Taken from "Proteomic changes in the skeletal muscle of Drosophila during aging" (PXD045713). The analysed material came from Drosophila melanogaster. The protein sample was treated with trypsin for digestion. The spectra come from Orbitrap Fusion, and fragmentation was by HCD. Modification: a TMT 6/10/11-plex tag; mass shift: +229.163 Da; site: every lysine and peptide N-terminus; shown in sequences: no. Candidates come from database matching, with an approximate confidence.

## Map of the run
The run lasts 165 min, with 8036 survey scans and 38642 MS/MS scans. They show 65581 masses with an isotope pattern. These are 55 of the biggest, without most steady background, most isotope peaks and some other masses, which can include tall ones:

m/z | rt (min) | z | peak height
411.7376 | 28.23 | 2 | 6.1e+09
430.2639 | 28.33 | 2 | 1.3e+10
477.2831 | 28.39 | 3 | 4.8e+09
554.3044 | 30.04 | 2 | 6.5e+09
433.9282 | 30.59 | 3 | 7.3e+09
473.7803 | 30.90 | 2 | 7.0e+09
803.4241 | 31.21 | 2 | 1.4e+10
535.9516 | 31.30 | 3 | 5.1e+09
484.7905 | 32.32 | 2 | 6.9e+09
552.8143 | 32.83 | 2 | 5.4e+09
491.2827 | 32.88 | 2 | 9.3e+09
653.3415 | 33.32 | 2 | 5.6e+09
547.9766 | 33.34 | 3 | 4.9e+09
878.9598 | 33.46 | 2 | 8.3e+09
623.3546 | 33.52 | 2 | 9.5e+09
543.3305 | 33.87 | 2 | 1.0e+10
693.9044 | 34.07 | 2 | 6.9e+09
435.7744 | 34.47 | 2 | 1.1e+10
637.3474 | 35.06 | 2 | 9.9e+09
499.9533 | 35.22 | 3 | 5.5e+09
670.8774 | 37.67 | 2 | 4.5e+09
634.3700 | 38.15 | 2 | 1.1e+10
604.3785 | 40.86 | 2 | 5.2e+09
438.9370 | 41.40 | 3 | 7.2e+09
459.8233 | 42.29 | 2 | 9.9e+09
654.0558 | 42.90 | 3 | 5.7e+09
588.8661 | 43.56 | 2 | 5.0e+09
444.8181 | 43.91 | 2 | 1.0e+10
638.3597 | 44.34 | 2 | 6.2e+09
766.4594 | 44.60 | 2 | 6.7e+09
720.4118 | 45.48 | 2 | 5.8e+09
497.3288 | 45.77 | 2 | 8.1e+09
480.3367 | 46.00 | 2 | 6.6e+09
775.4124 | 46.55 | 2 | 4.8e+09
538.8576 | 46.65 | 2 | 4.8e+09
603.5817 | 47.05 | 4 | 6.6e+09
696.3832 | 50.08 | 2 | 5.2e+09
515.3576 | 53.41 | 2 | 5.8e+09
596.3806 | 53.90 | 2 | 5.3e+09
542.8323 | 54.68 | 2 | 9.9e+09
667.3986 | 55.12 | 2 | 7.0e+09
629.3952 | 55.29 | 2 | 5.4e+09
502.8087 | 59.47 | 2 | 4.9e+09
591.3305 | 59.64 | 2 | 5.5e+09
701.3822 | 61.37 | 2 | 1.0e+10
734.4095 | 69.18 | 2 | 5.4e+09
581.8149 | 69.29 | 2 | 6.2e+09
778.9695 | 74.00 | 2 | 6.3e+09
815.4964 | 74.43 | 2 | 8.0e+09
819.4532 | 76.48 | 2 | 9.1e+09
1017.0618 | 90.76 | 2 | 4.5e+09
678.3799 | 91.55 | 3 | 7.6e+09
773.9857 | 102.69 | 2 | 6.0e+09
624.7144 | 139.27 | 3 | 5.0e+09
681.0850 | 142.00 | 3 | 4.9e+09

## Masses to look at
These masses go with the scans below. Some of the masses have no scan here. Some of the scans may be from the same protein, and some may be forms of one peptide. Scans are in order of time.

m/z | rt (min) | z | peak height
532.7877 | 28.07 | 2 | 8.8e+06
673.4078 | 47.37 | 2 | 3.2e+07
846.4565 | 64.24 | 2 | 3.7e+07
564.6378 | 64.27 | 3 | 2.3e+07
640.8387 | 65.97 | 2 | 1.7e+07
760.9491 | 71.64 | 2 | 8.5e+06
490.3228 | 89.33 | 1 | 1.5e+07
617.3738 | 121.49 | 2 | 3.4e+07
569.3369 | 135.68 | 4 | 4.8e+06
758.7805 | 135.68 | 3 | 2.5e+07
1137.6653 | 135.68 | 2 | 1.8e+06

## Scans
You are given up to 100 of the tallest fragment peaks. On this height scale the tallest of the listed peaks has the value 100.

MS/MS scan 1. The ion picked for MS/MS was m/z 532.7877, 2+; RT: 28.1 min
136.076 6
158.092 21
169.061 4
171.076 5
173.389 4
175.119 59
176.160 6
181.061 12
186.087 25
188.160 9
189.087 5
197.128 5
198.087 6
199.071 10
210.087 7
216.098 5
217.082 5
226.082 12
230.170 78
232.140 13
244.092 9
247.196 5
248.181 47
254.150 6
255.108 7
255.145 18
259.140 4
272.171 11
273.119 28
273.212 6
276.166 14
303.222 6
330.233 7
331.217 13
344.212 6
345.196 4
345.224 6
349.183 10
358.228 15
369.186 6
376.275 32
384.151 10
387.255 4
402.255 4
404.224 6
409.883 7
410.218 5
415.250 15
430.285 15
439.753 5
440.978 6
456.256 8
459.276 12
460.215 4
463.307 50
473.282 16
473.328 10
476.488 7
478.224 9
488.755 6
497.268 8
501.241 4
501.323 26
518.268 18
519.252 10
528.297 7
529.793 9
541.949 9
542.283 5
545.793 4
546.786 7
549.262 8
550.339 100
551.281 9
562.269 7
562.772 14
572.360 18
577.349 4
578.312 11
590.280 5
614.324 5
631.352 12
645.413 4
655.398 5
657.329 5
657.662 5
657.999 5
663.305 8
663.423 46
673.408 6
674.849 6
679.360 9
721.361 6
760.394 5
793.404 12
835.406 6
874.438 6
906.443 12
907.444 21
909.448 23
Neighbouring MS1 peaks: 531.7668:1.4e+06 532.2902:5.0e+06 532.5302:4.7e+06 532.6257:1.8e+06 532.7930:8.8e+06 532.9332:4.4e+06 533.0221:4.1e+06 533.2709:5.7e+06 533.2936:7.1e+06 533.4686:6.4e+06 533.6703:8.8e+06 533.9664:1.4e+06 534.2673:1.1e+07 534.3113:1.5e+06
Leading candidate: NAYTNPR
Estimated confidence: more likely than not
Source protein: IP12456p (Dmel\CG6574, Q9VGV5), if the peptide is right
Ion assignments: 175.119 [y1]; 272.171 [y2]; 721.361 [y6]; 344.212 [b1]; 415.250 [b2]; 578.312 [b3]; 679.360 [b4]; 793.404 [b5]; 158.092 [y1-NH3]; 255.145 [y2-NH3]; 369.186 [y3-NH3]; 387.255 [a2]; 136.076 [imm Y]; 230.170 [intact tag]

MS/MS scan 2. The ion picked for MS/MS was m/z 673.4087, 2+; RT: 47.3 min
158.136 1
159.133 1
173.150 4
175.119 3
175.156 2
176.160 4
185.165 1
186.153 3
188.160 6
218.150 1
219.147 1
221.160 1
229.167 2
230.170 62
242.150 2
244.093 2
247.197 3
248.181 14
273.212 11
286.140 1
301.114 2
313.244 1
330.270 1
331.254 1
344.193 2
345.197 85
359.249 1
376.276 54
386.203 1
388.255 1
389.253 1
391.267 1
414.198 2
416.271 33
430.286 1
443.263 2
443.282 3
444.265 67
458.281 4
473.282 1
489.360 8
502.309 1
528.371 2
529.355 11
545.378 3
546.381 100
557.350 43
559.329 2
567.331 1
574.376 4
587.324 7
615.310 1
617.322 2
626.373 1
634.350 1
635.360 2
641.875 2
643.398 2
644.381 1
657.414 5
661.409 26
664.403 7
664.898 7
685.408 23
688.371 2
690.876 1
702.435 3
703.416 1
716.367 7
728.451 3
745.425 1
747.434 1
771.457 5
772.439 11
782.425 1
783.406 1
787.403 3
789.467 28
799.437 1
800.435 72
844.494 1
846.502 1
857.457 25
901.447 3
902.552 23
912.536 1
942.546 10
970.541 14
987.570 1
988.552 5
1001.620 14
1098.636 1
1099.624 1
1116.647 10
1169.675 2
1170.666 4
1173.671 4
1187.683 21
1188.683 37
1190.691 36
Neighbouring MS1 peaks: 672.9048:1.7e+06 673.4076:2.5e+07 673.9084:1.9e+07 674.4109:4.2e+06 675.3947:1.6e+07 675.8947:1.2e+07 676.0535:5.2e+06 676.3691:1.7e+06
Leading candidate: DVIQDGIK
Estimated confidence: almost certain
Source protein: Anoctamin (Axs, O97132)
Ion assignments: 376.276 [y1]; 489.360 [y2]; 546.381 [y3]; 661.409 [y4]; 789.467 [y5]; 902.552 [y6]; 1001.620 [y7]; 345.197 [b1]; 444.265 [b2]; 557.350 [b3]; 685.408 [b4]; 800.435 [b5]; 857.457 [b6]; 970.541 [b7]; 359.249 [y1-NH3]; 528.371 [y3-H2O]; 643.398 [y4-H2O]; 644.381 [y4-NH3]; 771.457 [y5-H2O]; 772.439 [y5-NH3]; 443.263 [y6-NH3++]; 782.425 [b5-H2O]; 783.406 [b5-NH3]; 416.271 [a2]; 529.355 [a3]; 657.414 [a4]; 942.546 [a7]; 664.403 [precursor-H2O++]; 664.898 [precursor-NH3++]; 242.150 [IQ internal]; 244.093 [QD internal]; 286.140 [DGI internal]; 301.114 [QDG internal]; 414.198 [IQDG internal]; 230.170 [intact tag]

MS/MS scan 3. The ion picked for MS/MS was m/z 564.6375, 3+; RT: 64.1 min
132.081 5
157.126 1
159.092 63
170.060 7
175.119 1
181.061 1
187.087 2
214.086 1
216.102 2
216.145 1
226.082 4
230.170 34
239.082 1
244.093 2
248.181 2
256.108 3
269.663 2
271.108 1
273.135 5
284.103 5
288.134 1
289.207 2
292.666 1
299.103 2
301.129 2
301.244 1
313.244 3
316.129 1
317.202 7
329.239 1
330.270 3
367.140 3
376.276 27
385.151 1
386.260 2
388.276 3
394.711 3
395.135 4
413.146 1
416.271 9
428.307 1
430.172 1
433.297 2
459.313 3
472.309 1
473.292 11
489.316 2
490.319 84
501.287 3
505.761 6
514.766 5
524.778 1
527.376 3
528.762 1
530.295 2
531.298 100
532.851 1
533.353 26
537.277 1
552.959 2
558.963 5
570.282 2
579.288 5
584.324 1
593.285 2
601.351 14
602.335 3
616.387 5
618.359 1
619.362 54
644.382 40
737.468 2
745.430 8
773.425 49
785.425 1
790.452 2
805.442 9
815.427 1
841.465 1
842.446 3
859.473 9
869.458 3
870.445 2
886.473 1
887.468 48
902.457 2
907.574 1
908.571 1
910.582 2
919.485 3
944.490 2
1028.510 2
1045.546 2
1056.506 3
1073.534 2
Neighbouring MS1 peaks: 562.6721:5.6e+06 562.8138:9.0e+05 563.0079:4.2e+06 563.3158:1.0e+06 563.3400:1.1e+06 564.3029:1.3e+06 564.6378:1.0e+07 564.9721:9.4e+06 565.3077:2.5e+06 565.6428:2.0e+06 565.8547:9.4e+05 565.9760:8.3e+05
Leading candidate: SVDIENWENK
Estimated confidence: almost certain
Source protein: Cytochrome c oxidase assembly protein COX16 homolog, mitochondrial (Q29QH7)
Ion assignments: 376.276 [y1]; 490.319 [y2]; 619.362 [y3]; 805.442 [y4]; 919.485 [y5]; 317.202 [b1]; 416.271 [b2]; 531.298 [b3]; 644.382 [b4]; 773.425 [b5]; 887.468 [b6]; 472.309 [y2-H2O]; 473.292 [y2-NH3]; 601.351 [y3-H2O]; 602.335 [y3-NH3]; 394.711 [y4-NH3++]; 902.457 [y5-NH3]; 869.458 [b6-H2O]; 870.445 [b6-NH3]; 289.207 [a1]; 388.276 [a2]; 616.387 [a4]; 745.430 [a5]; 859.473 [a6]; 558.963 [precursor-NH3+++]; 226.082 [EN-H2O internal]; 244.093 [EN internal]; 273.135 [NW-CO internal]; 288.134 [WE-CO internal]; 301.129 [NW internal]; 316.129 [WE internal]; 430.172 [ENW internal]; 159.092 [imm W]; 230.170 [intact tag]

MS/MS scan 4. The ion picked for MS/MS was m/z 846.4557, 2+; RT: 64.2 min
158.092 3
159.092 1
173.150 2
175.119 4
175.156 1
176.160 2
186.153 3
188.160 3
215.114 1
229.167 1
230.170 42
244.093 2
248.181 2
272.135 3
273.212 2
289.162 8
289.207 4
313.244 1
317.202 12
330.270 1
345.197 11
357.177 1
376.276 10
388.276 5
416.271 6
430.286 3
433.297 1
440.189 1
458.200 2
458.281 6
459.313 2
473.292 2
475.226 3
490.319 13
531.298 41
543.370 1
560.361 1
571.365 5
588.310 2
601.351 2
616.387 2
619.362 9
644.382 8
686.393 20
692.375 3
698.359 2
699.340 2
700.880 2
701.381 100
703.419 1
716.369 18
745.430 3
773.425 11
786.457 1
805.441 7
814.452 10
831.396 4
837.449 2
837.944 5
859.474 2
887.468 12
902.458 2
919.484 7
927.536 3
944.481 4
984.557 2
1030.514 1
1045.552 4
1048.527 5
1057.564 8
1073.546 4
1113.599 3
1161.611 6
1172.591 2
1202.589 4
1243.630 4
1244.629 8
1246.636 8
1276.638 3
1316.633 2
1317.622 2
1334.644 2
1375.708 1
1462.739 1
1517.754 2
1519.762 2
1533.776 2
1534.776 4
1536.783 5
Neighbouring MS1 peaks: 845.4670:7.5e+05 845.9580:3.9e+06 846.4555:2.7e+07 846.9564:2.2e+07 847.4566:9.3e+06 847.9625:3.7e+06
Same neutral mass as scan 3, in a different charge state and at about the same time. Shared peaks include that scan's b4, b5, b6, y1, y2, y3, y4 and y5.
Leading candidate: SVDIENWENK
Estimated confidence: almost certain
Source protein: Cytochrome c oxidase assembly protein COX16 homolog, mitochondrial (Q29QH7)
Ion assignments: 376.276 [y1]; 490.319 [y2]; 619.362 [y3]; 805.441 [y4]; 919.484 [y5]; 1048.527 [y6]; 1161.611 [y7]; 1276.638 [y8]; 1375.708 [y9]; 317.202 [b1]; 416.271 [b2]; 531.298 [b3]; 644.382 [b4]; 773.425 [b5]; 887.468 [b6]; 1073.546 [b7]; 1202.589 [b8]; 1316.633 [b9]; 473.292 [y2-NH3]; 601.351 [y3-H2O]; 902.458 [y5-NH3]; 1030.514 [y6-H2O]; 289.207 [a1]; 388.276 [a2]; 616.387 [a4]; 745.430 [a5]; 859.474 [a6]; 1045.552 [a7]; 837.449 [precursor-H2O++]; 837.944 [precursor-NH3++]; 357.177 [IEN internal]; 159.092 [imm W]; 230.170 [intact tag]

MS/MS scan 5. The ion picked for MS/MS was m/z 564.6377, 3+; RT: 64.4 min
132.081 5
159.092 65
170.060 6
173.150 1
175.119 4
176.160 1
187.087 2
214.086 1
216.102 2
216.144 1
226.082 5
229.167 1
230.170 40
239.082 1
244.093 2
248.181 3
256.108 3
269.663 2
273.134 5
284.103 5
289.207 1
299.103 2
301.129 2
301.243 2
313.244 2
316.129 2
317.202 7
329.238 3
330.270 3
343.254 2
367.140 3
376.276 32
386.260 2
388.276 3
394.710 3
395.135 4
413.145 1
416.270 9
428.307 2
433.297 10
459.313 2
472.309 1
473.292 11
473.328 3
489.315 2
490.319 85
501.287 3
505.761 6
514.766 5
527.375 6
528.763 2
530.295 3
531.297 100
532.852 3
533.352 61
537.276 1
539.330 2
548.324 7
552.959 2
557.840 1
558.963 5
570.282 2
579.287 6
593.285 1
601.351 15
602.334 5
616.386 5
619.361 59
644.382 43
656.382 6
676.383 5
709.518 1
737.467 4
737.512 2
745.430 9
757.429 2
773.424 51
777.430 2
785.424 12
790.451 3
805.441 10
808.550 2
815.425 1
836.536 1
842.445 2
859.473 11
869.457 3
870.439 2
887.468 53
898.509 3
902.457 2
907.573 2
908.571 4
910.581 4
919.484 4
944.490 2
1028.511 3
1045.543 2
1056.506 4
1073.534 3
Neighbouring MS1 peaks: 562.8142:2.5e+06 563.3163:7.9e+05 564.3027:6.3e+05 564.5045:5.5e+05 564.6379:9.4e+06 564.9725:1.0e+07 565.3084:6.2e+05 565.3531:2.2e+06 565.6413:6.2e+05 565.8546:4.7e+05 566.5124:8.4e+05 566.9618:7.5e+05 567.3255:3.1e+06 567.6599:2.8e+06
The same precursor as scan 3 and at about the same time. Shared peaks include scan 3's b4, b5, b6, y1, y2, y3, y4 and y5.
Leading candidate: SVDIENWENK
Estimated confidence: almost certain
Source protein: Cytochrome c oxidase assembly protein COX16 homolog, mitochondrial (Q29QH7)
Ion assignments: 376.276 [y1]; 490.319 [y2]; 619.361 [y3]; 805.441 [y4]; 919.484 [y5]; 317.202 [b1]; 416.270 [b2]; 531.297 [b3]; 644.382 [b4]; 773.424 [b5]; 887.468 [b6]; 472.309 [y2-H2O]; 473.292 [y2-NH3]; 601.351 [y3-H2O]; 602.334 [y3-NH3]; 394.710 [y4-NH3++]; 902.457 [y5-NH3]; 869.457 [b6-H2O]; 870.439 [b6-NH3]; 289.207 [a1]; 388.276 [a2]; 616.386 [a4]; 745.430 [a5]; 859.473 [a6]; 558.963 [precursor-NH3+++]; 226.082 [EN-H2O internal]; 244.093 [EN internal]; 273.134 [NW-CO internal]; 301.129 [NW internal]; 316.129 [WE internal]; 159.092 [imm W]; 230.170 [intact tag]

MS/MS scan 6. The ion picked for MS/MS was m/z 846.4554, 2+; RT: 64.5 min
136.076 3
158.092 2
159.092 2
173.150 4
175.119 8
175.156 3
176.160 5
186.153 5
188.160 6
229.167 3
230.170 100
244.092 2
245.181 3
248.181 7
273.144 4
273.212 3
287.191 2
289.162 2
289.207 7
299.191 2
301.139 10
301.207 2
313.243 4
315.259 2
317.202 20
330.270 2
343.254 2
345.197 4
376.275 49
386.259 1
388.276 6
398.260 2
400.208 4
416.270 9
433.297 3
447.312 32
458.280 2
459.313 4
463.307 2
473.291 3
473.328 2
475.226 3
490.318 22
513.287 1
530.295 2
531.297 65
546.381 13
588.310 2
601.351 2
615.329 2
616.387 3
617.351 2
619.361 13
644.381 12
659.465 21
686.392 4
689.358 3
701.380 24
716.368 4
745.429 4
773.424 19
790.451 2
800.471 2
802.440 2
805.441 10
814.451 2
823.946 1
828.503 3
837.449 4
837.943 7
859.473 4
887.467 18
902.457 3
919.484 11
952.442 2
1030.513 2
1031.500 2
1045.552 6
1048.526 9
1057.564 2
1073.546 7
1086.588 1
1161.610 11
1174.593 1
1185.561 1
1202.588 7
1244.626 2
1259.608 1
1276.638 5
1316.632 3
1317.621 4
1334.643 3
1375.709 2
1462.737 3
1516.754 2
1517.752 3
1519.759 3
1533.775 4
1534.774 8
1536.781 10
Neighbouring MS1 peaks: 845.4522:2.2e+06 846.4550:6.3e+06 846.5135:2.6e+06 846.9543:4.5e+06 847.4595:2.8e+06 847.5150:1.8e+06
The same precursor as scan 4 and at about the same time. The peaks in common include scan 4's y2, y3, y4, y5, y6, y7, y8 and y9.
Leading candidate: SVDIENWENK
Estimated confidence: almost certain
Source protein: Cytochrome c oxidase assembly protein COX16 homolog, mitochondrial (Q29QH7)
Ion assignments: 376.275 [y1]; 490.318 [y2]; 619.361 [y3]; 805.441 [y4]; 919.484 [y5]; 1048.526 [y6]; 1161.610 [y7]; 1276.638 [y8]; 1375.709 [y9]; 317.202 [b1]; 416.270 [b2]; 531.297 [b3]; 644.381 [b4]; 773.424 [b5]; 887.467 [b6]; 1073.546 [b7]; 1202.588 [b8]; 1316.632 [b9]; 473.291 [y2-NH3]; 601.351 [y3-H2O]; 902.457 [y5-NH3]; 1030.513 [y6-H2O]; 1031.500 [y6-NH3]; 1259.608 [y8-NH3]; 398.260 [b2-H2O]; 513.287 [b3-H2O]; 1185.561 [b8-NH3]; 289.207 [a1]; 388.276 [a2]; 616.387 [a4]; 745.429 [a5]; 859.473 [a6]; 1045.552 [a7]; 1174.593 [a8]; 837.449 [precursor-H2O++]; 837.943 [precursor-NH3++]; 244.092 [EN internal]; 159.092 [imm W]; 230.170 [intact tag]

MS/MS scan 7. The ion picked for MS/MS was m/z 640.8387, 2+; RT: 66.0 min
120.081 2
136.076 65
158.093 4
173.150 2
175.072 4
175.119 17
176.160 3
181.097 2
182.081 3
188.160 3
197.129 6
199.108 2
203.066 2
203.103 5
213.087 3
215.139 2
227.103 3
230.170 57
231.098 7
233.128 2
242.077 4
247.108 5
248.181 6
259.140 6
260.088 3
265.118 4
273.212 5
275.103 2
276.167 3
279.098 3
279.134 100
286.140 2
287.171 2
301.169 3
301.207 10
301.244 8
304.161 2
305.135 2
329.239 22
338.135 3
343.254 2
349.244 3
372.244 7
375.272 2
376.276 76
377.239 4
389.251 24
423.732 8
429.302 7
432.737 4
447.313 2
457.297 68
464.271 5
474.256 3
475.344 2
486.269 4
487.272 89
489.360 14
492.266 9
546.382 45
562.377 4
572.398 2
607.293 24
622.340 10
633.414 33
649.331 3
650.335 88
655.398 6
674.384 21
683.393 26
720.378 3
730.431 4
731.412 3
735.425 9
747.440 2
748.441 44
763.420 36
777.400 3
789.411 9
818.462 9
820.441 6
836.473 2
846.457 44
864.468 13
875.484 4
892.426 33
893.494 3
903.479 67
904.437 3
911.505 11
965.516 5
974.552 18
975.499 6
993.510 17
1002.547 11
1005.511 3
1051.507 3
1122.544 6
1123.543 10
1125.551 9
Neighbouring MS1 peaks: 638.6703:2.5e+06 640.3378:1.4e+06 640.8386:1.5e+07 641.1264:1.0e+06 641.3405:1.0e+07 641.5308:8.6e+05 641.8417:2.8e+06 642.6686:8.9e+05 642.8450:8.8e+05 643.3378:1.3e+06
Leading candidate: FDDLGDITR
Estimated confidence: highly likely
Source protein: Isoform A of Calcium-activated potassium channel slowpoke (slo, Q03720-5) (or a close relative)
Ion assignments: 175.119 [y1]; 276.167 [y2]; 389.251 [y3]; 674.384 [y6]; 789.411 [y7]; 904.437 [y8]; 377.239 [b1]; 492.266 [b2]; 607.293 [b3]; 720.378 [b4]; 777.400 [b5]; 892.426 [b6]; 1005.511 [b7]; 158.093 [y1-NH3]; 259.140 [y2-NH3]; 486.269 [y4-H2O]; 474.256 [b2-H2O]; 349.244 [a1]; 464.271 [a2]; 120.081 [imm F]; 230.170 [intact tag]

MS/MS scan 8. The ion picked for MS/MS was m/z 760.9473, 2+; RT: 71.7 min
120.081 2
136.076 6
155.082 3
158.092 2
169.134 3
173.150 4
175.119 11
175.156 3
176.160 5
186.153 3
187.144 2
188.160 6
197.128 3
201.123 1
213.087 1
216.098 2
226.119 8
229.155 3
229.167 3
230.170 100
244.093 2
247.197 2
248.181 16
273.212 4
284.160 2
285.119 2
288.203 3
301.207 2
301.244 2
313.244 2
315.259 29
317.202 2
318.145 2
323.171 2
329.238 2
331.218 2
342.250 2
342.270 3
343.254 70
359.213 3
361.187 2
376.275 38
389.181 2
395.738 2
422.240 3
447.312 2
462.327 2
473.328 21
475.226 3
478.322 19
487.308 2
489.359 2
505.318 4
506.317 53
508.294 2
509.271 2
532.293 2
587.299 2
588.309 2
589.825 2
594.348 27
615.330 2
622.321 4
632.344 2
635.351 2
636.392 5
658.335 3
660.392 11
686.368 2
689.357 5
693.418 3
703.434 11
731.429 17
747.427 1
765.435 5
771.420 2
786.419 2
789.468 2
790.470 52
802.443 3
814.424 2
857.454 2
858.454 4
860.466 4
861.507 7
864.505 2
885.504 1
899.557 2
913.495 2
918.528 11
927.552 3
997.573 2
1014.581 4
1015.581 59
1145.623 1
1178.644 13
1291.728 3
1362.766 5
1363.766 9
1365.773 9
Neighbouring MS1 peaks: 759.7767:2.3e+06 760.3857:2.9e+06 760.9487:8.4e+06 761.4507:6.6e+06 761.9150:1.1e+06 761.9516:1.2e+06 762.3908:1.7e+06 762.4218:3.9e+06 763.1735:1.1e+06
Leading candidate: LYPGAPVSMK
Estimated confidence: almost certain
Source protein: Phagocyte signaling-impaired protein (psidin, Q9VDQ7)
Ion assignments: 376.275 [y1]; 594.348 [y3]; 693.418 [y4]; 790.470 [y5]; 395.738 [y5++]; 861.507 [y6]; 918.528 [y7]; 1015.581 [y8]; 508.294 [y8++]; 1178.644 [y9]; 589.825 [y9++]; 343.254 [b1]; 506.317 [b2]; 660.392 [b4]; 731.429 [b5]; 927.552 [b7]; 1014.581 [b8]; 1145.623 [b9]; 997.573 [y8-H2O]; 315.259 [a1]; 478.322 [a2]; 703.434 [a5]; 899.557 [a7]; 155.082 [PG internal]; 169.134 [PV-CO internal]; 197.128 [PV internal]; 226.119 [PGA internal]; 284.160 [PVS internal]; 318.145 [YPG internal]; 323.171 [PGAP internal]; 389.181 [YPGA internal]; 422.240 [PGAPV internal]; 509.271 [PGAPVS internal]; 136.076 [imm Y]; 230.170 [intact tag]

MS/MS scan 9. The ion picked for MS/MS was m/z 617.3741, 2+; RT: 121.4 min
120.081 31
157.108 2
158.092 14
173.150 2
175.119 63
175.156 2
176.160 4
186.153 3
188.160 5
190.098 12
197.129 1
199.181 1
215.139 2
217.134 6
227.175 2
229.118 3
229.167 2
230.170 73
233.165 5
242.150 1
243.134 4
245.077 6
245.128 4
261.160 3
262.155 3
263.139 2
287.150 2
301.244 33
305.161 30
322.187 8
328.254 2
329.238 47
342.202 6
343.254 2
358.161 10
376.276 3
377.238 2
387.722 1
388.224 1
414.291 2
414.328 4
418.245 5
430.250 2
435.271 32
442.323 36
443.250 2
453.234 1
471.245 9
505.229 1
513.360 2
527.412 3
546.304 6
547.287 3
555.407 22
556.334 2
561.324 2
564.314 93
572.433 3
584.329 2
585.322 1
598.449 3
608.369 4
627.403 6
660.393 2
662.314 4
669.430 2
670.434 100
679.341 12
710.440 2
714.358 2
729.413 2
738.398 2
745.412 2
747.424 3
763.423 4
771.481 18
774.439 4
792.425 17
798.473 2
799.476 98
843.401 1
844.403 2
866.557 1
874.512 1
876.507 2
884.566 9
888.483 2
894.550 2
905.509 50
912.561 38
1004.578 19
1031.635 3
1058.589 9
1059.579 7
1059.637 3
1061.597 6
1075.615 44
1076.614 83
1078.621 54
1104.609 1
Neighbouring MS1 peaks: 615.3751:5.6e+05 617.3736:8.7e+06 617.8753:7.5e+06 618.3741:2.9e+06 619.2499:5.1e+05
Leading candidate: VLLDELFR
Estimated confidence: almost certain
Source protein: Protein spartin (spartin, Q9VN45)
Ion assignments: 175.119 [y1]; 322.187 [y2]; 435.271 [y3]; 564.314 [y4]; 679.341 [y5]; 792.425 [y6]; 905.509 [y7]; 329.238 [b1]; 442.323 [b2]; 555.407 [b3]; 670.434 [b4]; 799.476 [b5]; 912.561 [b6]; 1059.637 [b7]; 157.108 [y1-H2O]; 158.092 [y1-NH3]; 305.161 [y2-NH3]; 418.245 [y3-NH3]; 546.304 [y4-H2O]; 547.287 [y4-NH3]; 662.314 [y5-NH3]; 888.483 [y7-NH3]; 894.550 [b6-H2O]; 301.244 [a1]; 414.328 [a2]; 527.412 [a3]; 771.481 [a5]; 884.566 [a6]; 1031.635 [a7]; 608.369 [precursor-H2O++]; 199.181 [LL-CO internal]; 215.139 [EL-CO internal]; 227.175 [LL internal]; 229.118 [LD internal]; 233.165 [LF-CO internal]; 243.134 [EL internal]; 245.077 [DE internal]; 261.160 [LF internal]; 342.202 [LLD internal]; 358.161 [LDE internal]; 471.245 [LLDE internal]; 505.229 [DELF internal]; 120.081 [imm F]; 230.170 [intact tag]

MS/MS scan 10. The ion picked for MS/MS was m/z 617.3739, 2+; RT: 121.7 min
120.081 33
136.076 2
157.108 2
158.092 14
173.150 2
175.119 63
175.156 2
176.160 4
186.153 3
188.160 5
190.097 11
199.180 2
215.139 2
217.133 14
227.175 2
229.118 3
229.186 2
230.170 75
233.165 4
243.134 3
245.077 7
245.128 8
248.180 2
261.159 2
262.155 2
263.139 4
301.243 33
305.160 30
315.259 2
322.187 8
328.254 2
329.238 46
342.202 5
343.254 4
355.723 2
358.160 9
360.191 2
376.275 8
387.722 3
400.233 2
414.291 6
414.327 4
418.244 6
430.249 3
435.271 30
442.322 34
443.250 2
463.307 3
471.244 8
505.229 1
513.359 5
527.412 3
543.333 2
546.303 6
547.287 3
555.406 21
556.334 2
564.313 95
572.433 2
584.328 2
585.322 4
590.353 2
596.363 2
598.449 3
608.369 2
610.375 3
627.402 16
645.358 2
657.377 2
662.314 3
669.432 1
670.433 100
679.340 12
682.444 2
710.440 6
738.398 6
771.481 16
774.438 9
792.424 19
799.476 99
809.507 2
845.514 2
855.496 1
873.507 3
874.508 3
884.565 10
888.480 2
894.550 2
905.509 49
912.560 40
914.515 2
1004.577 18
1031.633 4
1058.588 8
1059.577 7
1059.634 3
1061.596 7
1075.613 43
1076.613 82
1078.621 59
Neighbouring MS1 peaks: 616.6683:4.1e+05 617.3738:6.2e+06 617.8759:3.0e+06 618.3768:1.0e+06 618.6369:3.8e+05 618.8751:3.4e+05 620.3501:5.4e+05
Same precursor as scan 9 and at about the same time. Recurring here: scan 9's b7, y1, y2, y3, y4, y5, y6 and y7.
Leading candidate: VLLDELFR
Estimated confidence: almost certain
Source protein: Protein spartin (spartin, Q9VN45)
Ion assignments: 175.119 [y1]; 322.187 [y2]; 435.271 [y3]; 564.313 [y4]; 679.340 [y5]; 792.424 [y6]; 905.509 [y7]; 329.238 [b1]; 442.322 [b2]; 555.406 [b3]; 670.433 [b4]; 799.476 [b5]; 912.560 [b6]; 1059.634 [b7]; 157.108 [y1-H2O]; 158.092 [y1-NH3]; 305.160 [y2-NH3]; 418.244 [y3-NH3]; 546.303 [y4-H2O]; 547.287 [y4-NH3]; 662.314 [y5-NH3]; 888.480 [y7-NH3]; 894.550 [b6-H2O]; 301.243 [a1]; 414.327 [a2]; 527.412 [a3]; 771.481 [a5]; 884.565 [a6]; 1031.633 [a7]; 608.369 [precursor-H2O++]; 199.180 [LL-CO internal]; 215.139 [EL-CO internal]; 227.175 [LL internal]; 229.118 [LD internal]; 233.165 [LF-CO internal]; 243.134 [EL internal]; 245.077 [DE internal]; 261.159 [LF internal]; 342.202 [LLD internal]; 358.160 [LDE internal]; 471.244 [LLDE internal]; 505.229 [DELF internal]; 120.081 [imm F]; 230.170 [intact tag]

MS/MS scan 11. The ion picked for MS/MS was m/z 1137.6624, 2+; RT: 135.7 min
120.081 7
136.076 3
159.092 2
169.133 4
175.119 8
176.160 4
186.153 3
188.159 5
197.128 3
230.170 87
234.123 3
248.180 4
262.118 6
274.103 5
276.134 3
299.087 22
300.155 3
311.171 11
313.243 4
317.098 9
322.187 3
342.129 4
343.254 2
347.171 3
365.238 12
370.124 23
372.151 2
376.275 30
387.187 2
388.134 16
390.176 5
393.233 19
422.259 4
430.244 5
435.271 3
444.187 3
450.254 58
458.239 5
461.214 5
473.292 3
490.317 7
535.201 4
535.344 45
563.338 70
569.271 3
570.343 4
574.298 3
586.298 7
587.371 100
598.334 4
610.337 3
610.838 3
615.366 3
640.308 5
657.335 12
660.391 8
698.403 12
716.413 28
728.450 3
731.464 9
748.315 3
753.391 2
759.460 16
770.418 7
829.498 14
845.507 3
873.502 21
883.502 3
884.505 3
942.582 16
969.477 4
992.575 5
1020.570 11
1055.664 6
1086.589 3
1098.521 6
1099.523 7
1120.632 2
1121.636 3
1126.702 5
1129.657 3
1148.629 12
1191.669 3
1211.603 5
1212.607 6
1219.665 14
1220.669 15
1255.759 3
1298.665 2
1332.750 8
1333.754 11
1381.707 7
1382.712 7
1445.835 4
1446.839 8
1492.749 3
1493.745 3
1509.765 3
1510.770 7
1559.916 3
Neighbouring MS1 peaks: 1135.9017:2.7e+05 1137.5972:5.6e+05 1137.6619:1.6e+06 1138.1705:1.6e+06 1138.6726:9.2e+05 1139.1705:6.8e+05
Leading candidate: YGLPVNFQAILIEPNK
Estimated confidence: almost certain
Source protein: V-type proton ATPase subunit C (Vha44, Q9V7N5)
Ion assignments: 376.275 [y1]; 490.317 [y2]; 587.371 [y3]; 716.413 [y4]; 829.498 [y5]; 942.582 [y6]; 1055.664 [y7]; 1126.702 [y8]; 393.233 [b1]; 450.254 [b2]; 563.338 [b3]; 660.391 [b4]; 759.460 [b5]; 873.502 [b6]; 1020.570 [b7]; 1148.629 [b8]; 1219.665 [b9]; 1332.750 [b10]; 1445.835 [b11]; 473.292 [y2-NH3]; 570.343 [y3-NH3]; 698.403 [y4-H2O]; 365.238 [a1]; 422.259 [a2]; 535.344 [a3]; 731.464 [a5]; 845.507 [a6]; 992.575 [a7]; 1120.632 [a8]; 1191.669 [a9]; 169.133 [PV-CO internal]; 197.128 [PV internal]; 234.123 [NF-CO internal]; 262.118 [NF internal]; 276.134 [FQ internal]; 311.171 [PVN internal]; 347.171 [FQA internal]; 390.176 [NFQ internal]; 458.239 [PVNF internal]; 461.214 [NFQA internal]; 586.298 [PVNFQ internal]; 657.335 [PVNFQA internal]; 120.081 [imm F]; 136.076 [imm Y]; 230.170 [intact tag]; 1121.636 [a8 isotope]; 1220.669 [b9 isotope]; 1333.754 [b10 isotope]

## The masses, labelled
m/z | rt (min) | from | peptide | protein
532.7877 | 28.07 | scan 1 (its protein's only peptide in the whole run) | NAYTNPR (uncertain) | IP12456p (Q9VGV5), if the peptide is right (rests on one peptide)
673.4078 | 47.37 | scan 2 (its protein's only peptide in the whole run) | DVIQDGIK | Axs (rests on one peptide)
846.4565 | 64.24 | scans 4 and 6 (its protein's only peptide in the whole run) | SVDIENWENK | Cytochrome c oxidase assembly protein COX16 homolog, mitochondrial (Q29QH7) (rests on one peptide)
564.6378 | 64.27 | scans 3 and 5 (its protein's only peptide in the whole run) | SVDIENWENK | Cytochrome c oxidase assembly protein COX16 homolog, mitochondrial (Q29QH7) (rests on one peptide)
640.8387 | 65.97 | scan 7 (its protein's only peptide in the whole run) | FDDLGDITR | slo (or a close relative) (rests on one peptide)
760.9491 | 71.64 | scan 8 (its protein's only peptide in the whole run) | LYPGAPVSMK | psidin (rests on one peptide)
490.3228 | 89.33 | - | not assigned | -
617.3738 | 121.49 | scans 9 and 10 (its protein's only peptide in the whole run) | VLLDELFR | spartin (rests on one peptide)
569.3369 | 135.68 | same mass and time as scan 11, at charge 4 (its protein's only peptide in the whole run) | YGLPVNFQAILIEPNK | Vha44 (rests on one peptide)
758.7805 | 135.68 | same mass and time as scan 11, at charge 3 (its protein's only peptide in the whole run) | YGLPVNFQAILIEPNK | Vha44 (rests on one peptide)
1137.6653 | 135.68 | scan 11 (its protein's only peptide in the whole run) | YGLPVNFQAILIEPNK | Vha44 (rests on one peptide)